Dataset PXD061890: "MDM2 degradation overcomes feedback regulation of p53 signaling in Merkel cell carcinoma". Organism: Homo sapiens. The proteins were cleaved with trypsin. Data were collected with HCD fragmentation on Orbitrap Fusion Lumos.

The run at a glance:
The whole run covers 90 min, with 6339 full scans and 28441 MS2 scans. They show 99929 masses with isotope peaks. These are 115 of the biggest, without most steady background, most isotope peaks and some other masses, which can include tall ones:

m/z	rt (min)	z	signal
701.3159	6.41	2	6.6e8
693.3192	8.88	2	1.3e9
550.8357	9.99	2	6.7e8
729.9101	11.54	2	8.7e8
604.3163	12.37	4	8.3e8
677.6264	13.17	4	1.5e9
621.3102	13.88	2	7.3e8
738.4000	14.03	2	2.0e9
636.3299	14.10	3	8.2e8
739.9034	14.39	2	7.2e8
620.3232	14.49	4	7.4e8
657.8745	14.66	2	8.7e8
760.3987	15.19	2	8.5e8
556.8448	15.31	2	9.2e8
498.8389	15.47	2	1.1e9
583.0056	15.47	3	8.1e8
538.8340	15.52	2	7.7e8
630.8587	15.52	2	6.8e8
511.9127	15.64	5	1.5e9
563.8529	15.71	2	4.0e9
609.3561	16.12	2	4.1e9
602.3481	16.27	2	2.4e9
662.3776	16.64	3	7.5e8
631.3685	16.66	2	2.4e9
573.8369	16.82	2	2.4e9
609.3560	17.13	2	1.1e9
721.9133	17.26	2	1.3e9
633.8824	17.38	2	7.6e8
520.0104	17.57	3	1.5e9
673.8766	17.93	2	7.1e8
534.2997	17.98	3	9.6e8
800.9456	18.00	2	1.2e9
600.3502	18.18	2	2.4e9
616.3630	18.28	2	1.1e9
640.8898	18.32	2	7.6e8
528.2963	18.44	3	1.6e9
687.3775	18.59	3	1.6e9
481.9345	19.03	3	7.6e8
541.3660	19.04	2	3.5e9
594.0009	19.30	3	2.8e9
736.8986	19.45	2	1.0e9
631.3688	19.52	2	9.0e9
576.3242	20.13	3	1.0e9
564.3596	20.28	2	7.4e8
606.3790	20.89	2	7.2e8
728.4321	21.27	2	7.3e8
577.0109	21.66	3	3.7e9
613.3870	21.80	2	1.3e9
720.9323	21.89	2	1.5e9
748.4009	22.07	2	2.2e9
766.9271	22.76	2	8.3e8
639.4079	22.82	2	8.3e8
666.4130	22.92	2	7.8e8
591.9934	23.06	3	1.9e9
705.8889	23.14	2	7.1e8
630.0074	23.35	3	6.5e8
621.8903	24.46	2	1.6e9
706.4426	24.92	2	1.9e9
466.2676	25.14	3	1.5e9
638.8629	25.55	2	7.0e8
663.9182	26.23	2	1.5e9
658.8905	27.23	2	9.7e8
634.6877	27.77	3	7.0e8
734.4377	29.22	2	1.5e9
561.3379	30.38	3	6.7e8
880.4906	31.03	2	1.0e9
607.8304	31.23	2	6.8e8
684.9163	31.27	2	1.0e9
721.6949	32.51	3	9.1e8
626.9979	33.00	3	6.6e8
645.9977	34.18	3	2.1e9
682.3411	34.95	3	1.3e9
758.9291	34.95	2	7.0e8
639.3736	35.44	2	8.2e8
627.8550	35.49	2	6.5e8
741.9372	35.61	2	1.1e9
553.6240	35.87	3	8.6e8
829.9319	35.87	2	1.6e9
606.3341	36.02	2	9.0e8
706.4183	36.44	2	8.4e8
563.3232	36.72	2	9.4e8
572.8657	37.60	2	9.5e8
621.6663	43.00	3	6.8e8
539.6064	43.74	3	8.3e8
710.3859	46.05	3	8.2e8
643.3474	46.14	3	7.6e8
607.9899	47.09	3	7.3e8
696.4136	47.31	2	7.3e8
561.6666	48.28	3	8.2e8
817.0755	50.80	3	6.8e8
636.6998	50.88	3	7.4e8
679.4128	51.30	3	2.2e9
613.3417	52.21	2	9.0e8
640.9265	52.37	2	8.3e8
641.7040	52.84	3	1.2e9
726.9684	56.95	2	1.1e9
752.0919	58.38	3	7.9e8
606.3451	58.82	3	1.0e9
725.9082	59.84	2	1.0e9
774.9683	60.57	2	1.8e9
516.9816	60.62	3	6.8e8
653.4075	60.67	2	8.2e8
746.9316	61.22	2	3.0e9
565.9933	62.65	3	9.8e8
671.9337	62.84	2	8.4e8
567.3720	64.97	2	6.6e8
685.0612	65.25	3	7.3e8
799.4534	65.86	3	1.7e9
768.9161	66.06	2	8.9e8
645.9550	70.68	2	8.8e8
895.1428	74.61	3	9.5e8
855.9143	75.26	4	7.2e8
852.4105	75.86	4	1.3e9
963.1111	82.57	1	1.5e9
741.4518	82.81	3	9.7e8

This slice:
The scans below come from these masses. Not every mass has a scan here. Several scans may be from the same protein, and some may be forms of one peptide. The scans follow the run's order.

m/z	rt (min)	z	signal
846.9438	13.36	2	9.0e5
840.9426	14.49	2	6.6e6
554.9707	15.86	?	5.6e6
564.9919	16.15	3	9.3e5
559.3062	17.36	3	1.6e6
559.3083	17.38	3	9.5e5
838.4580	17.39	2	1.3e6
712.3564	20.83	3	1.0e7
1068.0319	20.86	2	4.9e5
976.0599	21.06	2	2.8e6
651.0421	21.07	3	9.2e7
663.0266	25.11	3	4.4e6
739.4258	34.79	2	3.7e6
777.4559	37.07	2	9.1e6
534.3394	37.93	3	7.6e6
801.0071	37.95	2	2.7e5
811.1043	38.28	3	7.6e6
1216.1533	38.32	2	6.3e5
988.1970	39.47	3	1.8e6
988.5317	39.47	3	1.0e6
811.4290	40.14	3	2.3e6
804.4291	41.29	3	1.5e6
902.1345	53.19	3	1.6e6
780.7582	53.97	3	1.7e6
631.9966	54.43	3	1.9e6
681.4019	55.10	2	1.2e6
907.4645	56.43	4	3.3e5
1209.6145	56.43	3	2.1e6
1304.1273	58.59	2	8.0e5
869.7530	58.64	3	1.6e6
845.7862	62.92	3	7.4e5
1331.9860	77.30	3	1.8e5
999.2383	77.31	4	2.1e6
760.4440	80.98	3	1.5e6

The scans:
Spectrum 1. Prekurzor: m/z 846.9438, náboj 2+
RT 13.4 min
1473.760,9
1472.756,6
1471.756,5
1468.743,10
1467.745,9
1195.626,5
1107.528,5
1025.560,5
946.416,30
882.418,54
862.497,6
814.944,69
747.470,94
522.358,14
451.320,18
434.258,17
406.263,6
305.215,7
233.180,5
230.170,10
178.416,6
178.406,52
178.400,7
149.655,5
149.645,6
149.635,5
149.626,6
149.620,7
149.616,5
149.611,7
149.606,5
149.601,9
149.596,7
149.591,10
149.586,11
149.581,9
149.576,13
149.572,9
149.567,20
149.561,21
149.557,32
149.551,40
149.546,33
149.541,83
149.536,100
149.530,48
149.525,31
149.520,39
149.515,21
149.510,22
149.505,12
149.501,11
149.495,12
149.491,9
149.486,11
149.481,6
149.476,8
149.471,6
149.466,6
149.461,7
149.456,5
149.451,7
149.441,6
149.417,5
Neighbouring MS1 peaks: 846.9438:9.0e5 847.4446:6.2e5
Peak annotations:
m/z 305.215: whole tag
m/z 406.263: a1
m/z 434.258: b1
m/z 451.320: y1
m/z 522.358: y2
m/z 747.470: y4
m/z 814.944: precursor-CH4SO++
m/z 862.497: y5
m/z 882.418: b5-CH4SO
m/z 946.416: b5
m/z 1025.560: y6
m/z 1107.528: b7-CH4SO
m/z 1195.626: y8-CH4SO
Sequence: [TMTpro]-EM[Oxidation]SYDPQAK[TMTpro]
Match confidence: almost certain
Protein: Probable ATP-dependent RNA helicase DHX34 (DHX34, Q14147)

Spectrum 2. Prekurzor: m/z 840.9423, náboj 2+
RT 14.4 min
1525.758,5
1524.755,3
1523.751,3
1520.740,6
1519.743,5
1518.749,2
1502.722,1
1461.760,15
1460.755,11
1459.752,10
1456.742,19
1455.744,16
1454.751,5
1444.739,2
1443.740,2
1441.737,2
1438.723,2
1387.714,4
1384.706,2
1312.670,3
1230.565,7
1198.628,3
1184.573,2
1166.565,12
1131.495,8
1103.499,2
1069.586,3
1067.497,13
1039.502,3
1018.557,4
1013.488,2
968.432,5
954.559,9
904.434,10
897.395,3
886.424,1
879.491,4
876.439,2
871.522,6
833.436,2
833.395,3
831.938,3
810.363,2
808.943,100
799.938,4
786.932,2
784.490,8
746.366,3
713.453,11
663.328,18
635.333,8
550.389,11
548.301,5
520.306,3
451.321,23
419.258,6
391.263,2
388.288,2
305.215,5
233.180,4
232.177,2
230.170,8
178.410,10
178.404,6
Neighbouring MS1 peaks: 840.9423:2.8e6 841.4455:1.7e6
Peak annotations:
m/z 305.215: whole tag
m/z 391.263: a1
m/z 419.258: b1
m/z 451.321: y1
m/z 520.306: a2
m/z 548.301: b2
m/z 550.389: y2
m/z 635.333: a3
m/z 663.328: b3
m/z 713.453: y3
m/z 746.366: b4-CH4SO
m/z 784.490: y4
m/z 808.943: precursor-CH4SO++
m/z 810.363: b4
m/z 831.938: precursor-H2O++
m/z 833.395: b5-CH4SO
m/z 871.522: y5
m/z 897.395: b5
m/z 904.434: b6-CH4SO
m/z 954.559: y6-CH4SO
m/z 968.432: b6
m/z 1018.557: y6
m/z 1067.497: b7-CH4SO
m/z 1069.586: y7-CH4SO
m/z 1103.499: a7
m/z 1131.495: b7
m/z 1166.565: b8-CH4SO
m/z 1198.628: y8-CH4SO
m/z 1230.565: b8
Sequence: [TMTpro]-NEDM[Oxidation]SAYVK[TMTpro]
Match confidence: almost certain
Protein: YEATS domain-containing protein 4 (YEATS4, O95619)

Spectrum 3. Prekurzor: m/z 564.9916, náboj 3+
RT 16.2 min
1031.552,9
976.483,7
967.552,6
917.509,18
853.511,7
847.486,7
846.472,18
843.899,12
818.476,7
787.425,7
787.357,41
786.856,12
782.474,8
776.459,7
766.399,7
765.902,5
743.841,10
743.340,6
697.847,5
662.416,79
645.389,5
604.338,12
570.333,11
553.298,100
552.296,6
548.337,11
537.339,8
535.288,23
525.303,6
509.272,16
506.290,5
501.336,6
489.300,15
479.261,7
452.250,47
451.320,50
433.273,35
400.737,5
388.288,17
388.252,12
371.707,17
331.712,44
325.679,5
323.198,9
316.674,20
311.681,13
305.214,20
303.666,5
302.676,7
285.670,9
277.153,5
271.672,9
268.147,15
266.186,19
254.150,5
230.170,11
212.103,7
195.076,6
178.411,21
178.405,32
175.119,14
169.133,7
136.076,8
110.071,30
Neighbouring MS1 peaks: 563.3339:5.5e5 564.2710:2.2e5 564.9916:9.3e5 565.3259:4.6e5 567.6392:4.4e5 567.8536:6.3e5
Peak annotations:
m/z 212.103: int. NP
m/z 305.214: whole tag
m/z 323.198: y3-NH3++
m/z 331.712: y3++
m/z 451.320: y1
m/z 452.250: b1
m/z 479.261: int. PPVAN
m/z 489.300: b2-CH4SO
m/z 525.303: a2
m/z 535.288: b2-H2O
m/z 548.337: y2-NH3
m/z 553.298: b2
m/z 645.389: y3-NH3
m/z 662.416: y3
m/z 776.459: y4
m/z 782.474: b5-CH4SO
m/z 818.476: a5
m/z 846.472: b5
m/z 853.511: b6-CH4SO
m/z 917.509: b6
m/z 967.552: b7-CH4SO
m/z 1031.552: b7
Sequence: [TMTpro]-M[Oxidation]TPPVANPNK[TMTpro]
Match confidence: almost certain
Protein: Mastermind-like protein 3 (MAML3, Q96JK9)

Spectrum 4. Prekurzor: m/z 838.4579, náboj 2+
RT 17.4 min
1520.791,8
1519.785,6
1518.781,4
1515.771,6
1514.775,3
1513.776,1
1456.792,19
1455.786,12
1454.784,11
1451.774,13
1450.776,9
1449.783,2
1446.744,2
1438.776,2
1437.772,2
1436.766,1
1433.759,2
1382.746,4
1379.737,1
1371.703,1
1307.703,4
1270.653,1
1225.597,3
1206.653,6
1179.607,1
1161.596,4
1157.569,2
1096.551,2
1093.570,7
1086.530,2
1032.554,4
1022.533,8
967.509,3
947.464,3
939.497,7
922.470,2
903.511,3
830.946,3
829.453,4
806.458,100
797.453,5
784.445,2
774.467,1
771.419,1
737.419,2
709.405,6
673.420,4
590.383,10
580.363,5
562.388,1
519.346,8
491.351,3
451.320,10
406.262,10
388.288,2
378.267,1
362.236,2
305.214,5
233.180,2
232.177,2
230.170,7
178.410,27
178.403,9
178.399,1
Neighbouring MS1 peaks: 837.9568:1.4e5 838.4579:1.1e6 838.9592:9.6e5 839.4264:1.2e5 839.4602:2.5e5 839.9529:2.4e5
Peak annotations:
m/z 305.214: whole tag
m/z 378.267: a1
m/z 406.262: b1
m/z 451.320: y1
m/z 491.351: a2
m/z 519.346: b2
m/z 562.388: a3
m/z 580.363: y2
m/z 590.383: b3
m/z 673.420: b4-CH4SO
m/z 709.405: y3
m/z 737.419: b4
m/z 774.467: b5-CH4SO
m/z 806.458: precursor-CH4SO++
m/z 829.453: precursor-H2O++
m/z 903.511: b6-CH4SO
m/z 922.470: y5-NH3
m/z 939.497: y5
m/z 967.509: b6
m/z 1022.533: y6-CH4SO
m/z 1032.554: b7-CH4SO
m/z 1086.530: y6
m/z 1093.570: y7-CH4SO
m/z 1096.551: b7
m/z 1157.569: y7
m/z 1161.596: b8-CH4SO
m/z 1206.653: y8-CH4SO
m/z 1225.597: b8
m/z 1270.653: y8
Sequence: [TMTpro]-TLAM[Oxidation]TEEEK[TMTpro]
Match confidence: almost certain
Protein: Elongation factor Tu, mitochondrial (TUFM, P49411)

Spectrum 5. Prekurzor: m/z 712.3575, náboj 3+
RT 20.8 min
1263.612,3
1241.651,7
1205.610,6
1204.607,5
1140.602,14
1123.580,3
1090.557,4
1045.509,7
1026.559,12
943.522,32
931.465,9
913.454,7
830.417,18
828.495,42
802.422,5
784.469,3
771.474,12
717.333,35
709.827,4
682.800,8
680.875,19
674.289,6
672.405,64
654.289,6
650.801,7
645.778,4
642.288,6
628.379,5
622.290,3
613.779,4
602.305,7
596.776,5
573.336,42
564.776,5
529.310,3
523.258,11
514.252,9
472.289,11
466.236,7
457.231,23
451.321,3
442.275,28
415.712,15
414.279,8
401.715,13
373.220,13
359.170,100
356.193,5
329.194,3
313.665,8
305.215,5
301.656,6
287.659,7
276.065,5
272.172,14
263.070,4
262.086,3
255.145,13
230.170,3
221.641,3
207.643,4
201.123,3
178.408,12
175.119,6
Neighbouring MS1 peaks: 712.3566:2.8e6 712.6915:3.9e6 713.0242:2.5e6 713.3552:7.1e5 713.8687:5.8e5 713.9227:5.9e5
Peak annotations:
m/z 175.119: y1
m/z 201.123: int. VT
m/z 221.641: b1++
m/z 255.145: y2-NH3
m/z 262.086: int. NM[Oxidation]
m/z 263.070: int. M[Oxidation]D
m/z 272.172: y2
m/z 276.065: int. C[Carbamidomethyl]D
m/z 301.656: b2++
m/z 305.215: whole tag
m/z 356.193: y3-NH3
m/z 359.170: b3++
m/z 373.220: y3
m/z 414.279: a1
m/z 415.712: b4++
m/z 442.275: b1
m/z 457.231: b5-H2O++
m/z 466.236: b5++
m/z 472.289: y4
m/z 514.252: b6-H2O++
m/z 523.258: b6++
m/z 573.336: y5
m/z 596.776: b7++
m/z 602.305: b2
m/z 645.778: b8-NH3++
m/z 654.289: b8++
m/z 672.405: y6
m/z 674.289: b9-NH3++
m/z 682.800: b9++
m/z 717.333: b3
m/z 771.474: y7
m/z 802.422: a4
m/z 828.495: y8
m/z 830.417: b4
m/z 913.454: b5-H2O
m/z 931.465: b5
m/z 943.522: y9
m/z 1026.559: y10-CH4SO
m/z 1045.509: b6
m/z 1090.557: y10
m/z 1140.602: y11-CH4SO
m/z 1204.607: y11
m/z 1205.610: y11 isotope
m/z 1241.651: y12-CH4SO
Sequence: [TMTpro]-HC[Carbamidomethyl]DLTNM[Oxidation]DGVVTVTPR
Match confidence: almost certain
Protein: Afadin (AFDN, P55196)

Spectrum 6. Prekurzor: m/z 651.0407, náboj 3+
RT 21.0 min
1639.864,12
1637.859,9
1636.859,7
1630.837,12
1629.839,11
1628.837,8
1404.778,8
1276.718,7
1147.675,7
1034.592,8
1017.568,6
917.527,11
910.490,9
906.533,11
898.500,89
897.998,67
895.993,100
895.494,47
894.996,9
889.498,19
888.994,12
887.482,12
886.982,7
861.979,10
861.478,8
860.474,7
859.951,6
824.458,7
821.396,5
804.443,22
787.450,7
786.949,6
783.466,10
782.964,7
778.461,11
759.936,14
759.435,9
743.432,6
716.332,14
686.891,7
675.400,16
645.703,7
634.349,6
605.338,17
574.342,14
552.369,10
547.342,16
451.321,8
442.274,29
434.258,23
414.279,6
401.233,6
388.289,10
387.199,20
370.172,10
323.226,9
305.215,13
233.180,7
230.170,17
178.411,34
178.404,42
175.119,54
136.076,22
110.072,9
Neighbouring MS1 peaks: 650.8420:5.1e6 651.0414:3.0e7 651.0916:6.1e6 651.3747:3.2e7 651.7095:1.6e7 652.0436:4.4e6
Peak annotations:
m/z 175.119: y1
m/z 305.215: whole tag
m/z 370.172: y3-NH3
m/z 387.199: y3
m/z 434.258: b1
m/z 547.342: b2
m/z 574.342: y7++
m/z 675.400: b3
m/z 759.435: y10++
m/z 759.936: y10++ isotope
m/z 782.964: b8++
m/z 783.466: b8++ isotope
m/z 804.443: b4
m/z 906.533: y5
m/z 917.527: b5
m/z 1017.568: y6-NH3
m/z 1034.592: y6
m/z 1147.675: y7
m/z 1276.718: y8
m/z 1404.778: y9
Sequence: [TMTpro]-EIQELQSK[TMTpro]PDR
Match confidence: almost certain
Protein: Afadin (AFDN, P55196)

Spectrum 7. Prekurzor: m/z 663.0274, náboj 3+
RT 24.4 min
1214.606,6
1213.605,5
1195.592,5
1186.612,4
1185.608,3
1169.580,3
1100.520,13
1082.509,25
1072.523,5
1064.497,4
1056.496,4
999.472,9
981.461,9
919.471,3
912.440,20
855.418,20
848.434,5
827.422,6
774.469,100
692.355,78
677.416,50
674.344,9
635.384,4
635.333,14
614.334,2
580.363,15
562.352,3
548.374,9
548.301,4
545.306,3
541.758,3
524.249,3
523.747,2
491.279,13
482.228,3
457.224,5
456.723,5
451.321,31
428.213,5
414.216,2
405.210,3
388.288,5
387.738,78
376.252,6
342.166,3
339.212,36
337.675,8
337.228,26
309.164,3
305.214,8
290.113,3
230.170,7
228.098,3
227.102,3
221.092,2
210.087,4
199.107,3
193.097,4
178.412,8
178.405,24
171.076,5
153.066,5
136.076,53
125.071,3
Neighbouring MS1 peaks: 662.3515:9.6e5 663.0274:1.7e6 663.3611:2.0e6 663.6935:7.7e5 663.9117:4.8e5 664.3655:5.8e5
Peak annotations:
m/z 136.076: immonium Y
m/z 193.097: int. GY-CO
m/z 199.107: int. PE-CO
m/z 221.092: int. GY
m/z 227.102: int. PE
m/z 305.214: whole tag
m/z 339.212: y3++
m/z 376.252: b1
m/z 387.738: y4++
m/z 451.321: y1
m/z 491.279: b2
m/z 548.301: b3
m/z 562.352: y2-H2O
m/z 580.363: y2
m/z 635.333: b4
m/z 674.344: b5-H2O
m/z 677.416: y3
m/z 692.355: b5
m/z 774.469: y4
m/z 827.422: a6
m/z 855.418: b6
m/z 912.440: b7
m/z 981.461: b8-H2O
m/z 999.472: b8
m/z 1072.523: a9
m/z 1082.509: b9-H2O
m/z 1100.520: b9
m/z 1185.608: a10
m/z 1186.612: a10 isotope
m/z 1195.592: b10-H2O
m/z 1213.605: b10
m/z 1214.606: b10 isotope
Sequence: [TMTpro]-ADGSGYGSTLPPEK[TMTpro]
Match confidence: almost certain
Protein: Afadin (AFDN, P55196)

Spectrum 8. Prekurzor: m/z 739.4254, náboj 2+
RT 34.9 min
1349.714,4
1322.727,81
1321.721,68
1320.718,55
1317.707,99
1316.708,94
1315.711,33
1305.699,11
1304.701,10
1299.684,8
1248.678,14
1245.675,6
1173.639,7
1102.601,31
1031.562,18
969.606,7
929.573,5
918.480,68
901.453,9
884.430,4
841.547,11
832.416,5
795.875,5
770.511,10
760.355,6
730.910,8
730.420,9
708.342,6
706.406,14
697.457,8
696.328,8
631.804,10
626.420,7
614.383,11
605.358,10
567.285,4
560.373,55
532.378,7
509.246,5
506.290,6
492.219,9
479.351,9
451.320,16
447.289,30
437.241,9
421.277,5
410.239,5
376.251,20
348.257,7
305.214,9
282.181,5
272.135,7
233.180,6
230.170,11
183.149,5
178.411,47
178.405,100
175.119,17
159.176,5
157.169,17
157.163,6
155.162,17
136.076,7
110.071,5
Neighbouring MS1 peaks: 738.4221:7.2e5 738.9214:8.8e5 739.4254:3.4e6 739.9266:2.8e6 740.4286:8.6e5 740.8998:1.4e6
Peak annotations:
m/z 136.076: immonium Y
m/z 175.119: y1
m/z 272.135: y2-NH3
m/z 282.181: int. ALP
m/z 305.214: whole tag
m/z 348.257: a1
m/z 376.251: b1
m/z 410.239: int. PIAQ
m/z 447.289: b2
m/z 492.219: y4-NH3
m/z 509.246: y4
m/z 532.378: a3
m/z 560.373: b3
m/z 708.342: y6
m/z 730.420: precursor-H2O++
m/z 730.910: precursor-NH3++
m/z 770.511: b5
m/z 841.547: b6
m/z 901.453: y8-NH3
m/z 918.480: y8
m/z 969.606: b7
m/z 1031.562: y9
m/z 1102.601: y10
Sequence: [TMTpro]-AALPIAQYGNR
Match confidence: almost certain
Protein: Probable ATP-dependent RNA helicase DHX34 (DHX34, Q14147)

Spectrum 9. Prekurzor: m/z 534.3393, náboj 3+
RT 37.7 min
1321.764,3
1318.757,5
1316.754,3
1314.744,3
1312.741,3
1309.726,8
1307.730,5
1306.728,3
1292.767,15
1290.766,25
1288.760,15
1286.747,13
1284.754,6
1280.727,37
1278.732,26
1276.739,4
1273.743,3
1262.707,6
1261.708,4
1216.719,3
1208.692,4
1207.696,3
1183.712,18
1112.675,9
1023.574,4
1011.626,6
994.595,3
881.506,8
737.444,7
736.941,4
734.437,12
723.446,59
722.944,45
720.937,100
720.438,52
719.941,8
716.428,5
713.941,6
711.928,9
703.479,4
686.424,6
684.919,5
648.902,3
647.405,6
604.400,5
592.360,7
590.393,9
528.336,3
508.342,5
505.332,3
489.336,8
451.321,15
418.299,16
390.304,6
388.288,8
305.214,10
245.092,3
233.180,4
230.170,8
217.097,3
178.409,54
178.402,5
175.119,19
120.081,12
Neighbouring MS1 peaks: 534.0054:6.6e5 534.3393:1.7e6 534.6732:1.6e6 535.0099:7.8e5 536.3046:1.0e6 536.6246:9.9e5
Peak annotations:
m/z 120.081: immonium F
m/z 175.119: y1
m/z 305.214: whole tag
m/z 390.304: a1
m/z 418.299: b1
m/z 489.336: b2
m/z 528.336: precursor-H2O+++
m/z 592.360: y8++
m/z 647.405: b4
m/z 703.479: y3-NH3
m/z 716.428: b5-H2O
m/z 734.437: b5
m/z 881.506: b6
m/z 994.595: b7
m/z 1011.626: y6
m/z 1112.675: y7
m/z 1183.712: y8
Sequence: [TMTpro]-IATGSFLK[TMTpro]R
Match confidence: almost certain
Protein: Bifunctional phosphoribosylaminoimidazole carboxylase/phosphoribosylaminoimidazole succinocarboxamide synthetase (PAICS, P22234)

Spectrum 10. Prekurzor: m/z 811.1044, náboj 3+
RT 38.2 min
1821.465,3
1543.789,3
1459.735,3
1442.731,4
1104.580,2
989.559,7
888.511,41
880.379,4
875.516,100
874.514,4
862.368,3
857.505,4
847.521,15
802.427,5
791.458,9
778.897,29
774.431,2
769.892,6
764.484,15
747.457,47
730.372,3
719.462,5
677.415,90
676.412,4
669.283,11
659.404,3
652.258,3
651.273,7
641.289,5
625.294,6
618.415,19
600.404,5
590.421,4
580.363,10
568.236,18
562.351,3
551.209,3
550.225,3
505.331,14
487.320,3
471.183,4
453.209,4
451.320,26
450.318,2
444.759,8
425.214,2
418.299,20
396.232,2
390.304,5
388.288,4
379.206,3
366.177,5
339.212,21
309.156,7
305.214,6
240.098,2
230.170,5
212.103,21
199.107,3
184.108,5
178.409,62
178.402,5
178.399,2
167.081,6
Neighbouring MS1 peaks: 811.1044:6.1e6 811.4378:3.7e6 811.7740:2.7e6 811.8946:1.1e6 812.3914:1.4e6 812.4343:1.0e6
Peak annotations:
m/z 184.108: int. PN-CO
m/z 199.107: int. TP
m/z 212.103: int. PN
m/z 305.214: whole tag
m/z 309.156: int. PPN
m/z 339.212: y3++
m/z 366.177: int. PPNG
m/z 390.304: a1
m/z 396.232: y4++
m/z 418.299: b1
m/z 444.759: y5++
m/z 451.320: y1
m/z 453.209: int. PPNGS
m/z 471.183: int. PNGSD
m/z 487.320: b2-H2O
m/z 505.331: b2
m/z 562.351: y2-H2O
m/z 568.236: int. PPNGSD
m/z 580.363: y2
m/z 590.421: a3
m/z 600.404: b3-H2O
m/z 618.415: b3
m/z 659.404: y3-H2O
m/z 677.415: y3
m/z 719.462: a4
m/z 730.372: y11++
m/z 747.457: b4
m/z 769.892: y12-H2O++
m/z 774.431: y4-NH3
m/z 778.897: y12++
m/z 791.458: y4
m/z 847.521: a5
m/z 857.505: b5-H2O
m/z 875.516: b5
m/z 888.511: y5
m/z 989.559: y6
m/z 1104.580: y7
m/z 1459.735: y11
m/z 1543.789: b12
Sequence: [TMTpro]-ISLEQPPNGSDTPNPEK[TMTpro]
Match confidence: almost certain
Protein: Probable ATP-dependent RNA helicase DDX20 (DDX20, Q9UHI6)

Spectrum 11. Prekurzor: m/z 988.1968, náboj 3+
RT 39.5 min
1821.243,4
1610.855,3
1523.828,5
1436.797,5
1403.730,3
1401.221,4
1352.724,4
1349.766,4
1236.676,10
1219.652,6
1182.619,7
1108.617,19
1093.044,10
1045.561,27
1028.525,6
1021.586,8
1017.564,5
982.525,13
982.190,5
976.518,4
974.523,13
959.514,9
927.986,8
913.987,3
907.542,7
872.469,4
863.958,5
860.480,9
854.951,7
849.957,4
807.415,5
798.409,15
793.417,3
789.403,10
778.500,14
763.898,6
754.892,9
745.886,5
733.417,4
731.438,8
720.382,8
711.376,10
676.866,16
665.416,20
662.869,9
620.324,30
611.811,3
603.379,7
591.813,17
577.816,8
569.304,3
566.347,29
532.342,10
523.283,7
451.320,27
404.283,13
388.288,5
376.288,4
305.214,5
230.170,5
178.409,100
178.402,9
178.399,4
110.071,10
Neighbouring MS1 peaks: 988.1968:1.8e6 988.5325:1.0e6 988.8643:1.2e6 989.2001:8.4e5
Peak annotations:
m/z 110.071: immonium H
m/z 305.214: whole tag
m/z 376.288: a1
m/z 404.283: b1
m/z 451.320: y1
m/z 532.342: b2
m/z 566.347: y2
m/z 591.813: b8++
m/z 603.379: b3
m/z 611.811: b9-NH3++
m/z 620.324: b9++
m/z 665.416: y3
m/z 676.866: b10++
m/z 711.376: b11-H2O++
m/z 720.382: b11++
m/z 731.438: b4
m/z 754.892: b12-H2O++
m/z 763.898: b12++
m/z 778.500: y4
m/z 798.409: b13-H2O++
m/z 807.415: b13++
m/z 854.951: b14-H2O++
m/z 860.480: b5
m/z 863.958: b14++
m/z 907.542: y5
m/z 927.986: b15++
m/z 959.514: y15++
m/z 974.523: b6
m/z 982.190: precursor-H2O+++
m/z 982.525: precursor-NH3+++
m/z 1017.564: a7
m/z 1021.586: y6
m/z 1028.525: b17++
m/z 1045.561: b7
m/z 1093.044: b18++
m/z 1108.617: y7
m/z 1182.619: b8
m/z 1219.652: y8-NH3
m/z 1236.676: y8
m/z 1349.766: y9
m/z 1352.724: b10
m/z 1436.797: y10
m/z 1523.828: y11
m/z 1610.855: y12
Sequence: [TMTpro]-VQAQENAHGLSSSLQSNELVDK[TMTpro]
Match confidence: almost certain
Protein: Zinc finger CCHC domain-containing protein 7 (ZCCHC7, Q8N3Z6)

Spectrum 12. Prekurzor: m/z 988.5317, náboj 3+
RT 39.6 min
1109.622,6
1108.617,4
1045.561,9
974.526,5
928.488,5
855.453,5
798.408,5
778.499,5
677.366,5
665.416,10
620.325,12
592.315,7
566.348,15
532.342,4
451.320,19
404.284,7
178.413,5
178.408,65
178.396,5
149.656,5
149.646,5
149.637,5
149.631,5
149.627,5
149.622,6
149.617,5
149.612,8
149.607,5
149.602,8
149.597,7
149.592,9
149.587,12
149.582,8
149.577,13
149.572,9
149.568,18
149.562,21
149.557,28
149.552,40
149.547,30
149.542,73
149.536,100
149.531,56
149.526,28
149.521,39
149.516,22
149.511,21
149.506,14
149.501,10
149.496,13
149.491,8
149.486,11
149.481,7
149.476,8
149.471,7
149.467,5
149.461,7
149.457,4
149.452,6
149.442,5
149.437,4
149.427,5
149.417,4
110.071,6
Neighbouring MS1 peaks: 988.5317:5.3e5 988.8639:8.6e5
Peak annotations:
m/z 110.071: immonium H
m/z 404.284: b1
m/z 451.320: y1
m/z 532.342: b2
m/z 566.348: y2
m/z 620.325: b9++
m/z 665.416: y3
m/z 778.499: y4
m/z 798.408: b13-H2O++
m/z 974.526: b6
m/z 1045.561: b7
m/z 1108.617: y7
m/z 1109.622: y7 isotope
Sequence: [TMTpro]-VQAQENAHGLSSSLQSNELVDK[TMTpro] isolated at M+1
Match confidence: highly likely
Protein: Zinc finger CCHC domain-containing protein 7 (ZCCHC7, Q8N3Z6)

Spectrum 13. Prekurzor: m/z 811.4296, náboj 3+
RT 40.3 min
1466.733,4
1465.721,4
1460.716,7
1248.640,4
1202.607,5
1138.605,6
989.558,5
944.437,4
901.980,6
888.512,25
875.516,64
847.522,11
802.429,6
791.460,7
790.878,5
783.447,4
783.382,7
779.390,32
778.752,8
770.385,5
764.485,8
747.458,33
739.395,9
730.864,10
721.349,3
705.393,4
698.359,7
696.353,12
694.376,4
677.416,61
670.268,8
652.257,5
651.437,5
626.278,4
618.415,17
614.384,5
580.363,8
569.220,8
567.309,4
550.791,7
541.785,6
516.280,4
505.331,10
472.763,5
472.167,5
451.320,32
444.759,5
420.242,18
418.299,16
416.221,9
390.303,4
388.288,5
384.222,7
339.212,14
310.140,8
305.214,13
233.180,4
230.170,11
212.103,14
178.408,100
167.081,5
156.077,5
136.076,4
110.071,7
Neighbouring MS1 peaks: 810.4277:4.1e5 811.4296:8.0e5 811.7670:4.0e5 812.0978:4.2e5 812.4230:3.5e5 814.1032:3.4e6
Relative to scan 10, the neutral mass is about 0.98 Da heavier. Recurring here: scan 10's y1, y2, y3, y3++, y4, y5, y5++ and y6. Moved by the same mass, divided by the ion's charge: that scan's y11 to 1460.716, y11++ to 730.864, y12++ to 779.390.
Peak annotations:
m/z 212.103: int. PN
m/z 305.214: whole tag
m/z 310.140: int. PPN[Deamidated]
m/z 339.212: y3++
m/z 390.303: a1
m/z 418.299: b1
m/z 444.759: y5++
m/z 451.320: y1
m/z 472.167: int. PN[Deamidated]GSD
m/z 505.331: b2
m/z 569.220: int. PPN[Deamidated]GSD
m/z 580.363: y2
m/z 618.415: b3
m/z 677.416: y3
m/z 730.864: y11++
m/z 747.458: b4
m/z 770.385: y12-H2O++
m/z 779.390: y12++
m/z 791.460: y4
m/z 847.522: a5
m/z 875.516: b5
m/z 888.512: y5
m/z 989.558: y6
m/z 1248.640: y9
m/z 1460.716: y11
Sequence: [TMTpro]-ISLEQPPN[Deamidated]GSDTPNPEK[TMTpro]
Match confidence: highly likely
Protein: Probable ATP-dependent RNA helicase DDX20 (DDX20, Q9UHI6)

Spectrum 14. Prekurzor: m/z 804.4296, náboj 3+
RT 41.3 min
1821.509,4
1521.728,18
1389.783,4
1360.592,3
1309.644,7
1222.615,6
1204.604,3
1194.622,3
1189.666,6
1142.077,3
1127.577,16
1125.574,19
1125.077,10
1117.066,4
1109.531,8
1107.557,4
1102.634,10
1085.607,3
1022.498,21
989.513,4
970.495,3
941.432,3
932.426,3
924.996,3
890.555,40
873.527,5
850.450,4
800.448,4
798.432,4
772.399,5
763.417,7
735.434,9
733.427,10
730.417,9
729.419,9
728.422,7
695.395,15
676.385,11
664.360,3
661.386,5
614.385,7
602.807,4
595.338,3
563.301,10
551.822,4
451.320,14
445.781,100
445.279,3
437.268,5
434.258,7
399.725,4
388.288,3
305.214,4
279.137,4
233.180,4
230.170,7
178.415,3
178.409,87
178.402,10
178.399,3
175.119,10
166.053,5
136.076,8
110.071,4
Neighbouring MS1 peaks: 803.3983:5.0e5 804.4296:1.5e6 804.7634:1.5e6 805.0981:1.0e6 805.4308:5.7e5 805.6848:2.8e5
Peak annotations:
m/z 175.119: y1
m/z 305.214: whole tag
m/z 434.258: b1
m/z 437.268: y4-NH3++
m/z 445.781: y4++
m/z 551.822: y6++
m/z 563.301: b2
m/z 595.338: y7++
m/z 676.385: b3
m/z 695.395: y9++
m/z 763.417: b4
m/z 798.432: precursor-H2O+++
m/z 850.450: b5
m/z 873.527: y4-NH3
m/z 890.555: y4
m/z 924.996: y14++
m/z 989.513: y15++
m/z 1022.498: b7
m/z 1085.607: y6-NH3
m/z 1102.634: y6
m/z 1109.531: b8
m/z 1189.666: y7
m/z 1194.622: a9
m/z 1204.604: b9-H2O
m/z 1222.615: b9
m/z 1309.644: b10
m/z 1389.783: y9
m/z 1521.728: b12
Sequence: [TMTpro]-EELSSGDSLSPDPWK[TMTpro]R
Match confidence: almost certain
Protein: Afadin (AFDN, P55196)

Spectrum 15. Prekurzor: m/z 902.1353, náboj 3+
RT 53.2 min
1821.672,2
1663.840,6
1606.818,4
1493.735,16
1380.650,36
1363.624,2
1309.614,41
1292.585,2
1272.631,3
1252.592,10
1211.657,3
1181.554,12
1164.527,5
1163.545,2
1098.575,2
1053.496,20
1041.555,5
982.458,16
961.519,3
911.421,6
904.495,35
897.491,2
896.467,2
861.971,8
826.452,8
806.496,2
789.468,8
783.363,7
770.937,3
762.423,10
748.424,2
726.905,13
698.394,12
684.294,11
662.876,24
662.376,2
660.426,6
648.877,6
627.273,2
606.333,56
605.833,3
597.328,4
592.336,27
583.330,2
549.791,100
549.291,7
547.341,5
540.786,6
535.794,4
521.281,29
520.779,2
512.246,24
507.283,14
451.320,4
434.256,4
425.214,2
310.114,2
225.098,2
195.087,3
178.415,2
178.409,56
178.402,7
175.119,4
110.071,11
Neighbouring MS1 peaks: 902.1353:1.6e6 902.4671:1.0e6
Peak annotations:
m/z 110.071: immonium H
m/z 175.119: y1
m/z 195.087: int. HG
m/z 310.114: int. DHG
m/z 425.214: y3
m/z 434.256: b1
m/z 512.246: y4
m/z 521.281: b6++
m/z 540.786: b7-H2O++
m/z 547.341: b2
m/z 549.791: b7++
m/z 597.328: b8-H2O++
m/z 606.333: b8++
m/z 627.273: y5
m/z 660.426: b3
m/z 662.876: b9++
m/z 684.294: y6
m/z 698.394: b10++
m/z 726.905: b11++
m/z 762.423: b12++
m/z 783.363: y7
m/z 789.468: b4
m/z 826.452: b13++
m/z 861.971: b14++
m/z 897.491: b15++
m/z 904.495: b5
m/z 911.421: y8
m/z 961.519: b16++
m/z 982.458: y9
m/z 1041.555: b6
m/z 1053.496: y10
m/z 1098.575: b7
m/z 1163.545: y11-H2O
m/z 1164.527: y11-NH3
m/z 1181.554: y11
m/z 1211.657: b8
m/z 1252.592: y12
m/z 1292.585: y13-NH3
m/z 1309.614: y13
m/z 1363.624: y14-NH3
m/z 1380.650: y14
m/z 1493.735: y15
m/z 1606.818: y16
m/z 1663.840: y17
Sequence: [TMTpro]-ELLEDHGLLAGAQAAQVGDSYSR
Match confidence: almost certain
Protein: Probable ATP-dependent RNA helicase DHX34 (DHX34, Q14147)

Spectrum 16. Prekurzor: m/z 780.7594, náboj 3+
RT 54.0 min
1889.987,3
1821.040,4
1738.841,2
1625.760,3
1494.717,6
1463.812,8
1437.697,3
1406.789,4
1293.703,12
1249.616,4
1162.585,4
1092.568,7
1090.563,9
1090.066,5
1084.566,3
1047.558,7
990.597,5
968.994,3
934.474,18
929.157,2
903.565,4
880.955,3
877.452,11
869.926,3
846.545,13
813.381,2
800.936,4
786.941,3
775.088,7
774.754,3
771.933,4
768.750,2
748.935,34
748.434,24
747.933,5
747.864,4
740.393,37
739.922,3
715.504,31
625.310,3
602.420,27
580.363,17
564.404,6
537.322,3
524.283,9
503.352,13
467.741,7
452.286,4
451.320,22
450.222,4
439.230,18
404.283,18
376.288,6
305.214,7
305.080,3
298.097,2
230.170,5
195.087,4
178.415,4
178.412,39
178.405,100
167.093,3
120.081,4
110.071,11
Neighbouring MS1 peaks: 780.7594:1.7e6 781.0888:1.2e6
Peak annotations:
m/z 110.071: immonium H
m/z 167.093: int. GH-CO
m/z 195.087: int. GH
m/z 298.097: int. HC[Carbamidomethyl]
m/z 305.214: whole tag
m/z 376.288: a1
m/z 404.283: b1
m/z 439.230: y4++
m/z 451.320: y1
m/z 467.741: y5++
m/z 503.352: b2
m/z 524.283: y6++
m/z 580.363: y2
m/z 602.420: b3
m/z 625.310: y8++
m/z 715.504: b4
m/z 740.393: y3
m/z 747.864: y11++
m/z 774.754: precursor-H2O+++
m/z 775.088: precursor-NH3+++
m/z 800.936: b13++
m/z 813.381: y12++
m/z 846.545: b5
m/z 869.926: y13++
m/z 877.452: y4
m/z 880.955: b14++
m/z 903.565: b6
m/z 934.474: y5
m/z 968.994: y15++
m/z 990.597: b7
m/z 1047.558: y6
m/z 1162.585: y7
m/z 1249.616: y8
m/z 1293.703: b10
m/z 1406.789: b11
m/z 1437.697: y10
m/z 1463.812: b12
m/z 1494.717: y11
m/z 1625.760: y12
m/z 1738.841: y13
Sequence: [TMTpro]-VVVLMGSTSDLGHC[Carbamidomethyl]EK[TMTpro]
Match confidence: almost certain
Protein: Bifunctional phosphoribosylaminoimidazole carboxylase/phosphoribosylaminoimidazole succinocarboxamide synthetase (PAICS, P22234)

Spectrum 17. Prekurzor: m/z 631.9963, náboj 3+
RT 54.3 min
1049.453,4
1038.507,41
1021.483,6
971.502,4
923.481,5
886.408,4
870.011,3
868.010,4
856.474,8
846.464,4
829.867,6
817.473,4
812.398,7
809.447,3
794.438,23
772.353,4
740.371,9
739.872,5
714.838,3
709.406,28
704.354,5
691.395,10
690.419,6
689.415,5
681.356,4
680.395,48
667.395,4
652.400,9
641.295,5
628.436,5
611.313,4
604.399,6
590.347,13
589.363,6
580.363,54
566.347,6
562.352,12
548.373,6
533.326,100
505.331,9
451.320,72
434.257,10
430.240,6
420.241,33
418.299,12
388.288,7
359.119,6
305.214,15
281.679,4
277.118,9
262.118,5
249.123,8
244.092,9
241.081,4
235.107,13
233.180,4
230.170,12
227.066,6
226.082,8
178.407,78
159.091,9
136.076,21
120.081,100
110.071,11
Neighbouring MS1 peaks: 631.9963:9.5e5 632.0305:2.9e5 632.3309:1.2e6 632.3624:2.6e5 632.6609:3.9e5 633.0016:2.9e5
Peak annotations:
m/z 120.081: immonium F
m/z 226.082: int. NE-H2O
m/z 244.092: int. NE
m/z 249.123: int. FE-CO
m/z 262.118: int. FN
m/z 277.118: int. FE
m/z 281.679: y2-H2O++
m/z 305.214: whole tag
m/z 359.119: int. NED
m/z 420.241: b1
m/z 451.320: y1
m/z 505.331: a2
m/z 533.326: b2
m/z 562.352: y2-H2O
m/z 580.363: y2
m/z 652.400: a3
m/z 680.395: b3
m/z 691.395: y3-H2O
m/z 709.406: y3
m/z 794.438: b4
m/z 856.474: y4
m/z 923.481: b5
m/z 971.502: y5
m/z 1021.483: b6-NH3
m/z 1038.507: b6
Sequence: [TMTpro]-DLFNEDFEEK[TMTpro]
Match confidence: almost certain
Protein: Mastermind-like protein 3 (MAML3, Q96JK9) (or a close relative)

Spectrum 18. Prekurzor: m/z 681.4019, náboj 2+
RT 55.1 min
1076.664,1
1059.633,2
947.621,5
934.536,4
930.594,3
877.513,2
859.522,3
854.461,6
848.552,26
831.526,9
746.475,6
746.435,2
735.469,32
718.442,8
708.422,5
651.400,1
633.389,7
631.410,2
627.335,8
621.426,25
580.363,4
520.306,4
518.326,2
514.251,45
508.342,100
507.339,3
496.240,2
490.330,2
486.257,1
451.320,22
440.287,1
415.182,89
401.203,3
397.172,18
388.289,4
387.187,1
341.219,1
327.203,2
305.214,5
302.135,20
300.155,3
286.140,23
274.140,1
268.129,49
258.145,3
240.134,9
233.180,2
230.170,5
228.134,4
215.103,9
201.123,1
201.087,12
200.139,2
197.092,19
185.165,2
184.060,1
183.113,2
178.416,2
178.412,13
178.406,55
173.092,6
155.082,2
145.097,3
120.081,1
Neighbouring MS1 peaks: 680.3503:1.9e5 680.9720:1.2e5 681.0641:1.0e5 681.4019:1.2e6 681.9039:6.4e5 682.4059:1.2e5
Peak annotations:
m/z 145.097: int. TA-CO
m/z 155.082: int. TA-H2O
m/z 173.092: int. TA
m/z 197.092: b2-H2O
m/z 200.139: int. LN-CO
m/z 201.087: int. AE
m/z 215.103: b2
m/z 228.134: int. LN
m/z 258.145: a3
m/z 268.129: b3-H2O
m/z 286.140: b3
m/z 300.155: int. AEV
m/z 302.135: int. TAE
m/z 305.214: whole tag
m/z 327.203: int. VLN
m/z 341.219: int. LNI
m/z 387.187: a4
m/z 397.172: b4-H2O
m/z 401.203: int. TAEV
m/z 415.182: b4
m/z 440.287: int. VLNI
m/z 451.320: y1
m/z 486.257: a5
m/z 490.330: y2-H2O
m/z 496.240: b5-H2O
m/z 508.342: y2
m/z 514.251: b5
m/z 621.426: y3
m/z 627.335: b6
m/z 718.442: y4-NH3
m/z 735.469: y4
m/z 831.526: y5-NH3
m/z 848.552: y5
m/z 854.461: b8
m/z 930.594: y6-NH3
m/z 947.621: y6
m/z 1059.633: y7-NH3
m/z 1076.664: y7
Sequence: [Acetyl]-ATAEVLNIGK[TMTpro]
Match confidence: almost certain
Protein: Bifunctional phosphoribosylaminoimidazole carboxylase/phosphoribosylaminoimidazole succinocarboxamide synthetase (PAICS, P22234)
Probably co-isolated: [TMTpro]-NTLIMGLGTQGAEK[TMTpro] [z=3] - b2 520.306, y2 580.363, b3 633.389, y3 651.400, y4 708.422, b4 746.475, b5 877.513, b6 934.536

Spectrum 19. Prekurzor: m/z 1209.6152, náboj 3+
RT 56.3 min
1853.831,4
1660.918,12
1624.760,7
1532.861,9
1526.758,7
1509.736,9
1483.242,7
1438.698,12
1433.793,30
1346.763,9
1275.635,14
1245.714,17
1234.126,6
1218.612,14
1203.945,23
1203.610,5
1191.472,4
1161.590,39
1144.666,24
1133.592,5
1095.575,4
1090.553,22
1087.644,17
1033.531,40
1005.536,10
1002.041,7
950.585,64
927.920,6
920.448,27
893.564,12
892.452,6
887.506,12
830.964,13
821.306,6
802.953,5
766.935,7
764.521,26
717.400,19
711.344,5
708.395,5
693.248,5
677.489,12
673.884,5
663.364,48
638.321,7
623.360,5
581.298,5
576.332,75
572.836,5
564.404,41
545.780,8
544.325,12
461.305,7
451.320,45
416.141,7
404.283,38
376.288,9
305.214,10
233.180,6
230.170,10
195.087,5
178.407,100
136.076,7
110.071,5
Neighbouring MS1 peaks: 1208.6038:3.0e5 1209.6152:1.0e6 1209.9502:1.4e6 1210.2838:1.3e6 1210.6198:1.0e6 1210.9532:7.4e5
Peak annotations:
m/z 110.071: immonium H
m/z 136.076: immonium Y
m/z 195.087: int. GH
m/z 305.214: whole tag
m/z 376.288: a1
m/z 404.283: b1
m/z 416.141: int. ADND
m/z 451.320: y1
m/z 461.305: b2
m/z 544.325: y7++
m/z 564.404: y2
m/z 572.836: y8++
m/z 576.332: b3
m/z 623.360: y9++
m/z 663.364: b4
m/z 673.884: y10++
m/z 677.489: y3
m/z 708.395: y11-H2O++
m/z 717.400: y11++
m/z 764.521: y4
m/z 766.935: y12++
m/z 830.964: y14++
m/z 887.506: y15++
m/z 892.452: a6
m/z 893.564: y5
m/z 920.448: b6
m/z 950.585: y6
m/z 1002.041: y17++
m/z 1005.536: a7
m/z 1033.531: b7
m/z 1087.644: y7
m/z 1090.553: b8
m/z 1133.592: a9
m/z 1144.666: y8
m/z 1161.590: b9
m/z 1203.610: precursor-H2O+++
m/z 1203.945: precursor-NH3+++
m/z 1218.612: b10
m/z 1245.714: y9
m/z 1275.635: b11
m/z 1346.763: y10
m/z 1433.793: y11
m/z 1438.698: b12
m/z 1509.736: b13
m/z 1532.861: y12
m/z 1624.760: b14
m/z 1660.918: y14
m/z 1853.831: b16
Sequence: [TMTpro]-VGDSPC[Carbamidomethyl]LGAGGYADNDIGAVSTTGHGESILK[TMTpro]
Match confidence: almost certain
Protein: Isoaspartyl peptidase/L-asparaginase (ASRGL1, Q7L266)

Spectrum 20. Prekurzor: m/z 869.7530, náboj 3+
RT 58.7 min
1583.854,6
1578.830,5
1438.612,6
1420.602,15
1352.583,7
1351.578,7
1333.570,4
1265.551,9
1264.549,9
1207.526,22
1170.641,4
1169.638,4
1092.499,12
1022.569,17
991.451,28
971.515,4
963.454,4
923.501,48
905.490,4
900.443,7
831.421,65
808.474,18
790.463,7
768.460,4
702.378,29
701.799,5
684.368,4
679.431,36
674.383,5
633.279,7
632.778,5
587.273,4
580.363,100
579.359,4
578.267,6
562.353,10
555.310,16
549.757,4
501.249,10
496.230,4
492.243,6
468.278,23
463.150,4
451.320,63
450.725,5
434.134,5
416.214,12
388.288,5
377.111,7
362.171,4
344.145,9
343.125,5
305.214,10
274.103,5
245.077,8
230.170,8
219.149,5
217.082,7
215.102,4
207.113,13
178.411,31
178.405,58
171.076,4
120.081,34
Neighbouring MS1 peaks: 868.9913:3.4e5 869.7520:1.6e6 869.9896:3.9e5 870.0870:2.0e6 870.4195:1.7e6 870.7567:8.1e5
Peak annotations:
m/z 120.081: immonium F
m/z 215.102: int. VD
m/z 217.082: int. TD
m/z 245.077: int. DE
m/z 274.103: int. TDG
m/z 305.214: whole tag
m/z 344.145: int. VDE
m/z 362.171: int. FVD
m/z 377.111: int. C[Carbamidomethyl]TD
m/z 434.134: int. C[Carbamidomethyl]TDG
m/z 451.320: y1
m/z 468.278: b1
m/z 555.310: b2
m/z 562.353: y2-H2O
m/z 580.363: y2
m/z 674.383: a3
m/z 679.431: y3
m/z 684.368: b3-H2O
m/z 702.378: b3
m/z 790.463: y4-H2O
m/z 808.474: y4
m/z 831.421: b4
m/z 905.490: y5-H2O
m/z 923.501: y5
m/z 963.454: a5
m/z 991.451: b5
m/z 1022.569: y6
m/z 1092.499: b6
m/z 1169.638: y7
m/z 1170.641: y7 isotope
m/z 1207.526: b7
m/z 1264.549: b8
m/z 1265.551: b8 isotope
m/z 1333.570: b9-H2O
m/z 1351.578: b9
m/z 1352.583: b9 isotope
m/z 1420.602: b10-H2O
m/z 1438.612: b10
Sequence: [TMTpro]-YSFEC[Carbamidomethyl]TDGSSFVDEVEK[TMTpro]
Match confidence: almost certain
Protein: Slit homolog 2 protein (SLIT2, O94813)

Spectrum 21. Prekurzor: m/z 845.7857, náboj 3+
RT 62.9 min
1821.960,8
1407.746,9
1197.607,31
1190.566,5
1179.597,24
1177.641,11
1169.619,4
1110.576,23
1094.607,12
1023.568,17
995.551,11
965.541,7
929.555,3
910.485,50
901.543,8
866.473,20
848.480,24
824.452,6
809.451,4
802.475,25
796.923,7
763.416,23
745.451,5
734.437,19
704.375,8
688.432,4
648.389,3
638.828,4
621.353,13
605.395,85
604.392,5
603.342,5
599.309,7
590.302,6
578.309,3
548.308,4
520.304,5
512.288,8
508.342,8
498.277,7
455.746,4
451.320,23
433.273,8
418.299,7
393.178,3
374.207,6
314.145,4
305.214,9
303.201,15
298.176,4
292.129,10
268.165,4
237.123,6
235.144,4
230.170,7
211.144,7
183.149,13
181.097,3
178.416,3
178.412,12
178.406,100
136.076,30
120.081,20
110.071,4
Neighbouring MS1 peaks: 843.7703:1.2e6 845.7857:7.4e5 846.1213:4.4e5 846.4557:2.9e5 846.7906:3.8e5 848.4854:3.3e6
Peak annotations:
m/z 120.081: immonium F
m/z 136.076: immonium Y
m/z 183.149: int. PL-CO
m/z 211.144: int. PL
m/z 298.176: int. SPL
m/z 303.201: y3++
m/z 305.214: whole tag
m/z 374.207: int. PLY
m/z 433.273: b1
m/z 451.320: y1
m/z 508.342: y2
m/z 520.304: b2
m/z 603.342: b3-H2O
m/z 605.395: y3
m/z 621.353: b3
m/z 688.432: y4-CH4SO
m/z 734.437: b4
m/z 745.451: y5-CH4SO
m/z 802.475: y6-CH4SO
m/z 809.451: y5
m/z 824.452: precursor-CH4SO+++
m/z 848.480: b5
m/z 866.473: y6
m/z 901.543: y7-CH4SO
m/z 965.541: y7
m/z 995.551: b6
m/z 1110.576: b7
m/z 1169.619: a8
m/z 1179.597: b8-H2O
m/z 1197.607: b8
m/z 1407.746: b10
Sequence: [TMTpro]-QSTLNFDSPLYVGGM[Oxidation]PGK[TMTpro]
Match confidence: almost certain
Protein: Slit homolog 2 protein (SLIT2, O94813)

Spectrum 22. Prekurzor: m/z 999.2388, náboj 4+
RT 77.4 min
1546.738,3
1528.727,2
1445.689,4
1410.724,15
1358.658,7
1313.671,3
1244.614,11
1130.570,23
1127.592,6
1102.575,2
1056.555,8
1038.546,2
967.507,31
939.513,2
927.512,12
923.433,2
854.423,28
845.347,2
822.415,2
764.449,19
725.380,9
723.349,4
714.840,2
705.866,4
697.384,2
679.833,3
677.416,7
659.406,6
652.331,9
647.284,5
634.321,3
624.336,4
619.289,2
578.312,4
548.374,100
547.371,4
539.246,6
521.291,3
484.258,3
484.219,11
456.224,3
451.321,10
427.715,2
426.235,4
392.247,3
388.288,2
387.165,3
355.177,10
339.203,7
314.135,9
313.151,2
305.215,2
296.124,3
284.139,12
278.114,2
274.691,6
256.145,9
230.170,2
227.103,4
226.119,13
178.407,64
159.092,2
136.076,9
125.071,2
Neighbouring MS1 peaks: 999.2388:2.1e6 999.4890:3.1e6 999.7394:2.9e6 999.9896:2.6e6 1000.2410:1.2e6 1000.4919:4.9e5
Peak annotations:
m/z 136.076: immonium Y
m/z 159.092: immonium W
m/z 226.119: int. PQ
m/z 227.103: int. PE
m/z 256.145: int. PW-CO
m/z 274.691: y2++
m/z 278.114: int. YN
m/z 284.139: int. PW
m/z 296.124: int. SPE-H2O
m/z 305.215: whole tag
m/z 313.151: int. SPQ
m/z 314.135: int. SPE
m/z 339.203: int. PQL
m/z 355.177: int. PWA
m/z 387.165: int. WAE
m/z 392.247: b1
m/z 426.235: int. SPQL
m/z 451.321: y1
m/z 484.219: int. PWAE
m/z 521.291: b2
m/z 539.246: int. PESPQ
m/z 548.374: y2
m/z 578.312: b3
m/z 647.284: int. PWAEY
m/z 652.331: int. PESPQL
m/z 659.406: y3-H2O
m/z 677.416: y3
m/z 697.384: a4
m/z 705.866: y9++
m/z 725.380: b4
m/z 764.449: y4
m/z 854.423: b5
m/z 927.512: y5
m/z 939.513: a6
m/z 967.507: b6
m/z 1038.546: y6-H2O
m/z 1056.555: y6
m/z 1102.575: a7
m/z 1127.592: y7
m/z 1130.570: b7
m/z 1244.614: b8
m/z 1313.671: y8
m/z 1358.658: b9
m/z 1410.724: y9
m/z 1445.689: b10
m/z 1528.727: b11-H2O
m/z 1546.738: b11
Sequence: [TMTpro]-SEGFELYNNSTQNGSPESPQLPWAEYSEPK[TMTpro]
Match confidence: almost certain
Protein: Afadin (AFDN, P55196)

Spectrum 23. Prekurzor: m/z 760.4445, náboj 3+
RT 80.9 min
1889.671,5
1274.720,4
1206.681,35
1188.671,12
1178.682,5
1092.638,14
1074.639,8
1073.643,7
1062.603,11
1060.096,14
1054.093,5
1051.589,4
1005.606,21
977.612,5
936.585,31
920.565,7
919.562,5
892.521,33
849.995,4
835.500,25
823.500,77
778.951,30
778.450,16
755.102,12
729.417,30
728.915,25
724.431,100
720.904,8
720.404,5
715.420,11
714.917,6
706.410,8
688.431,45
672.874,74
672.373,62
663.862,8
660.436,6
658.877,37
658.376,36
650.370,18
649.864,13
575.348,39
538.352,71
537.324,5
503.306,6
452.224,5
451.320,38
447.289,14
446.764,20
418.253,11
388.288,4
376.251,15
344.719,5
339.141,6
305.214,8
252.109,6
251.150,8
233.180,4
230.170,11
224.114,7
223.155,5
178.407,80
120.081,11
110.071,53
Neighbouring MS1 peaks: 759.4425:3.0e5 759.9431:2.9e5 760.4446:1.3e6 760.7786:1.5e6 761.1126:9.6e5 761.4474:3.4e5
Peak annotations:
m/z 110.071: immonium H
m/z 120.081: immonium F
m/z 223.155: int. HL-CO
m/z 224.114: int. NH-CO
m/z 251.150: int. HL
m/z 252.109: int. NH
m/z 305.214: whole tag
m/z 339.141: int. SNH
m/z 376.251: b1
m/z 447.289: b2
m/z 451.320: y1
m/z 452.224: int. LSNH
m/z 537.324: y6++
m/z 538.352: y2
m/z 575.348: b3
m/z 660.436: a4
m/z 663.862: b10-NH3++
m/z 672.373: b10++
m/z 672.874: b10++ isotope
m/z 688.431: b4
m/z 720.404: b11-NH3++
m/z 720.904: b11-NH3++ isotope
m/z 724.431: y3
m/z 728.915: b11++
m/z 729.417: b11++ isotope
m/z 778.450: b12++
m/z 778.951: b12++ isotope
m/z 823.500: y4
m/z 835.500: b5
m/z 892.521: b6
m/z 919.562: y5-NH3
m/z 936.585: y5
m/z 977.612: a7
m/z 1005.606: b7
m/z 1073.643: y6
m/z 1074.639: y6 isotope
m/z 1092.638: b8
m/z 1178.682: a9
m/z 1188.671: b9-H2O
m/z 1206.681: b9
m/z 1274.720: y8
Sequence: [TMTpro]-AAQIFGLSNHLVWSK[TMTpro]
Match confidence: almost certain
Protein: Bifunctional phosphoribosylaminoimidazole carboxylase/phosphoribosylaminoimidazole succinocarboxamide synthetase (PAICS, P22234)

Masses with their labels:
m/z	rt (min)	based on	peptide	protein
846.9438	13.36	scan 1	[TMTpro]-EM[Oxidation]SYDPQAK[TMTpro]	DHX34
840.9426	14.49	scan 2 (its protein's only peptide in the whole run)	[TMTpro]-NEDM[Oxidation]SAYVK[TMTpro]	YEATS4 (rests on one peptide)
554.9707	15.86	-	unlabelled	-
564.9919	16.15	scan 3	[TMTpro]-M[Oxidation]TPPVANPNK[TMTpro]	MAML3
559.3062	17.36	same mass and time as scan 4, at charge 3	[TMTpro]-TLAM[Oxidation]TEEEK[TMTpro]	TUFM
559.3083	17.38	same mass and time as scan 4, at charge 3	[TMTpro]-TLAM[Oxidation]TEEEK[TMTpro]	TUFM
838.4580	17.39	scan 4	[TMTpro]-TLAM[Oxidation]TEEEK[TMTpro]	TUFM
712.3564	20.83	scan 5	[TMTpro]-HC[Carbamidomethyl]DLTNM[Oxidation]DGVVTVTPR	AFDN
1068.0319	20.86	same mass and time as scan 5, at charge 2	[TMTpro]-HC[Carbamidomethyl]DLTNM[Oxidation]DGVVTVTPR	AFDN
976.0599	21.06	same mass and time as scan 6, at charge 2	[TMTpro]-EIQELQSK[TMTpro]PDR	AFDN
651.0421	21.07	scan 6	[TMTpro]-EIQELQSK[TMTpro]PDR	AFDN
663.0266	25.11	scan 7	[TMTpro]-ADGSGYGSTLPPEK[TMTpro]	AFDN
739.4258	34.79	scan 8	[TMTpro]-AALPIAQYGNR	DHX34
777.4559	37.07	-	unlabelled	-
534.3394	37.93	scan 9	[TMTpro]-IATGSFLK[TMTpro]R	PAICS
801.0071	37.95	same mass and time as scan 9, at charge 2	[TMTpro]-IATGSFLK[TMTpro]R	PAICS
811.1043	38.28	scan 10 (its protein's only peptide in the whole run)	[TMTpro]-ISLEQPPNGSDTPNPEK[TMTpro]	DDX20 (rests on one peptide)
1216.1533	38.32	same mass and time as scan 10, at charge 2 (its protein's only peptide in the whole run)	[TMTpro]-ISLEQPPNGSDTPNPEK[TMTpro]	DDX20 (rests on one peptide)
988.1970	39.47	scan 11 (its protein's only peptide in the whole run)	[TMTpro]-VQAQENAHGLSSSLQSNELVDK[TMTpro]	ZCCHC7 (rests on one peptide)
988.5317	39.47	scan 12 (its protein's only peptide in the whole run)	[TMTpro]-VQAQENAHGLSSSLQSNELVDK[TMTpro] isolated at M+1	ZCCHC7 (rests on one peptide)
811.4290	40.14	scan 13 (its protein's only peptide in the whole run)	[TMTpro]-ISLEQPPN[Deamidated]GSDTPNPEK[TMTpro]	DDX20 (rests on one peptide)
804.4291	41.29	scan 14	[TMTpro]-EELSSGDSLSPDPWK[TMTpro]R	AFDN
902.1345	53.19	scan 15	[TMTpro]-ELLEDHGLLAGAQAAQVGDSYSR	DHX34
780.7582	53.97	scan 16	[TMTpro]-VVVLMGSTSDLGHC[Carbamidomethyl]EK[TMTpro]	PAICS
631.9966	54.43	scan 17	[TMTpro]-DLFNEDFEEK[TMTpro]	MAML3 (or a close relative)
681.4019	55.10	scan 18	[Acetyl]-ATAEVLNIGK[TMTpro]	PAICS
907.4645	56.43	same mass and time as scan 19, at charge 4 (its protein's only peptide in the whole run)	[TMTpro]-VGDSPC[Carbamidomethyl]LGAGGYADNDIGAVSTTGHGESILK[TMTpro]	ASRGL1 (rests on one peptide)
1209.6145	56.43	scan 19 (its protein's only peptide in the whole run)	[TMTpro]-VGDSPC[Carbamidomethyl]LGAGGYADNDIGAVSTTGHGESILK[TMTpro]	ASRGL1 (rests on one peptide)
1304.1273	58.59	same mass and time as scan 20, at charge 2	[TMTpro]-YSFEC[Carbamidomethyl]TDGSSFVDEVEK[TMTpro]	SLIT2
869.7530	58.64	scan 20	[TMTpro]-YSFEC[Carbamidomethyl]TDGSSFVDEVEK[TMTpro]	SLIT2
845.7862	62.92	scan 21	[TMTpro]-QSTLNFDSPLYVGGM[Oxidation]PGK[TMTpro]	SLIT2
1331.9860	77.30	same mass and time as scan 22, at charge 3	[TMTpro]-SEGFELYNNSTQNGSPESPQLPWAEYSEPK[TMTpro]	AFDN
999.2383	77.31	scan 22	[TMTpro]-SEGFELYNNSTQNGSPESPQLPWAEYSEPK[TMTpro]	AFDN
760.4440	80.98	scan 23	[TMTpro]-AAQIFGLSNHLVWSK[TMTpro]	PAICS

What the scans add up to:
- Scans 1, 8 and 15: 3 peptides of Probable ATP-dependent RNA helicase DHX34 (DHX34, Q14147). These scans cover residues 160-170, 463-471 and 689-711 of its 1143 residues.
- Scans 3 and 17: 2 peptides of Mastermind-like protein 3 (MAML3, Q96JK9). These scans cover residues 327-336 and 616-625 of its 1138 residues. 1 of the peptides could also come from a close relative.
- Scans 5, 6, 7, 14 and 22: 5 peptides of Afadin (AFDN, P55196). These scans cover residues 370-383, 449-464, 1126-1155, 1503-1518 and 1539-1549 of its 1824 residues.
- Scans 9, 16, 18 and 23: 4 peptides of Bifunctional phosphoribosylaminoimidazole carboxylase/phosphoribosylaminoimidazole succinocarboxamide synthetase (PAICS, P22234). These scans cover residues 2-11, 103-111, 268-283 and 387-401 of its 425 residues.
- Scans 20 and 21: 2 peptides of Slit homolog 2 protein (SLIT2, O94813). These scans cover residues 1270-1287 and 1502-1518 of its 1529 residues.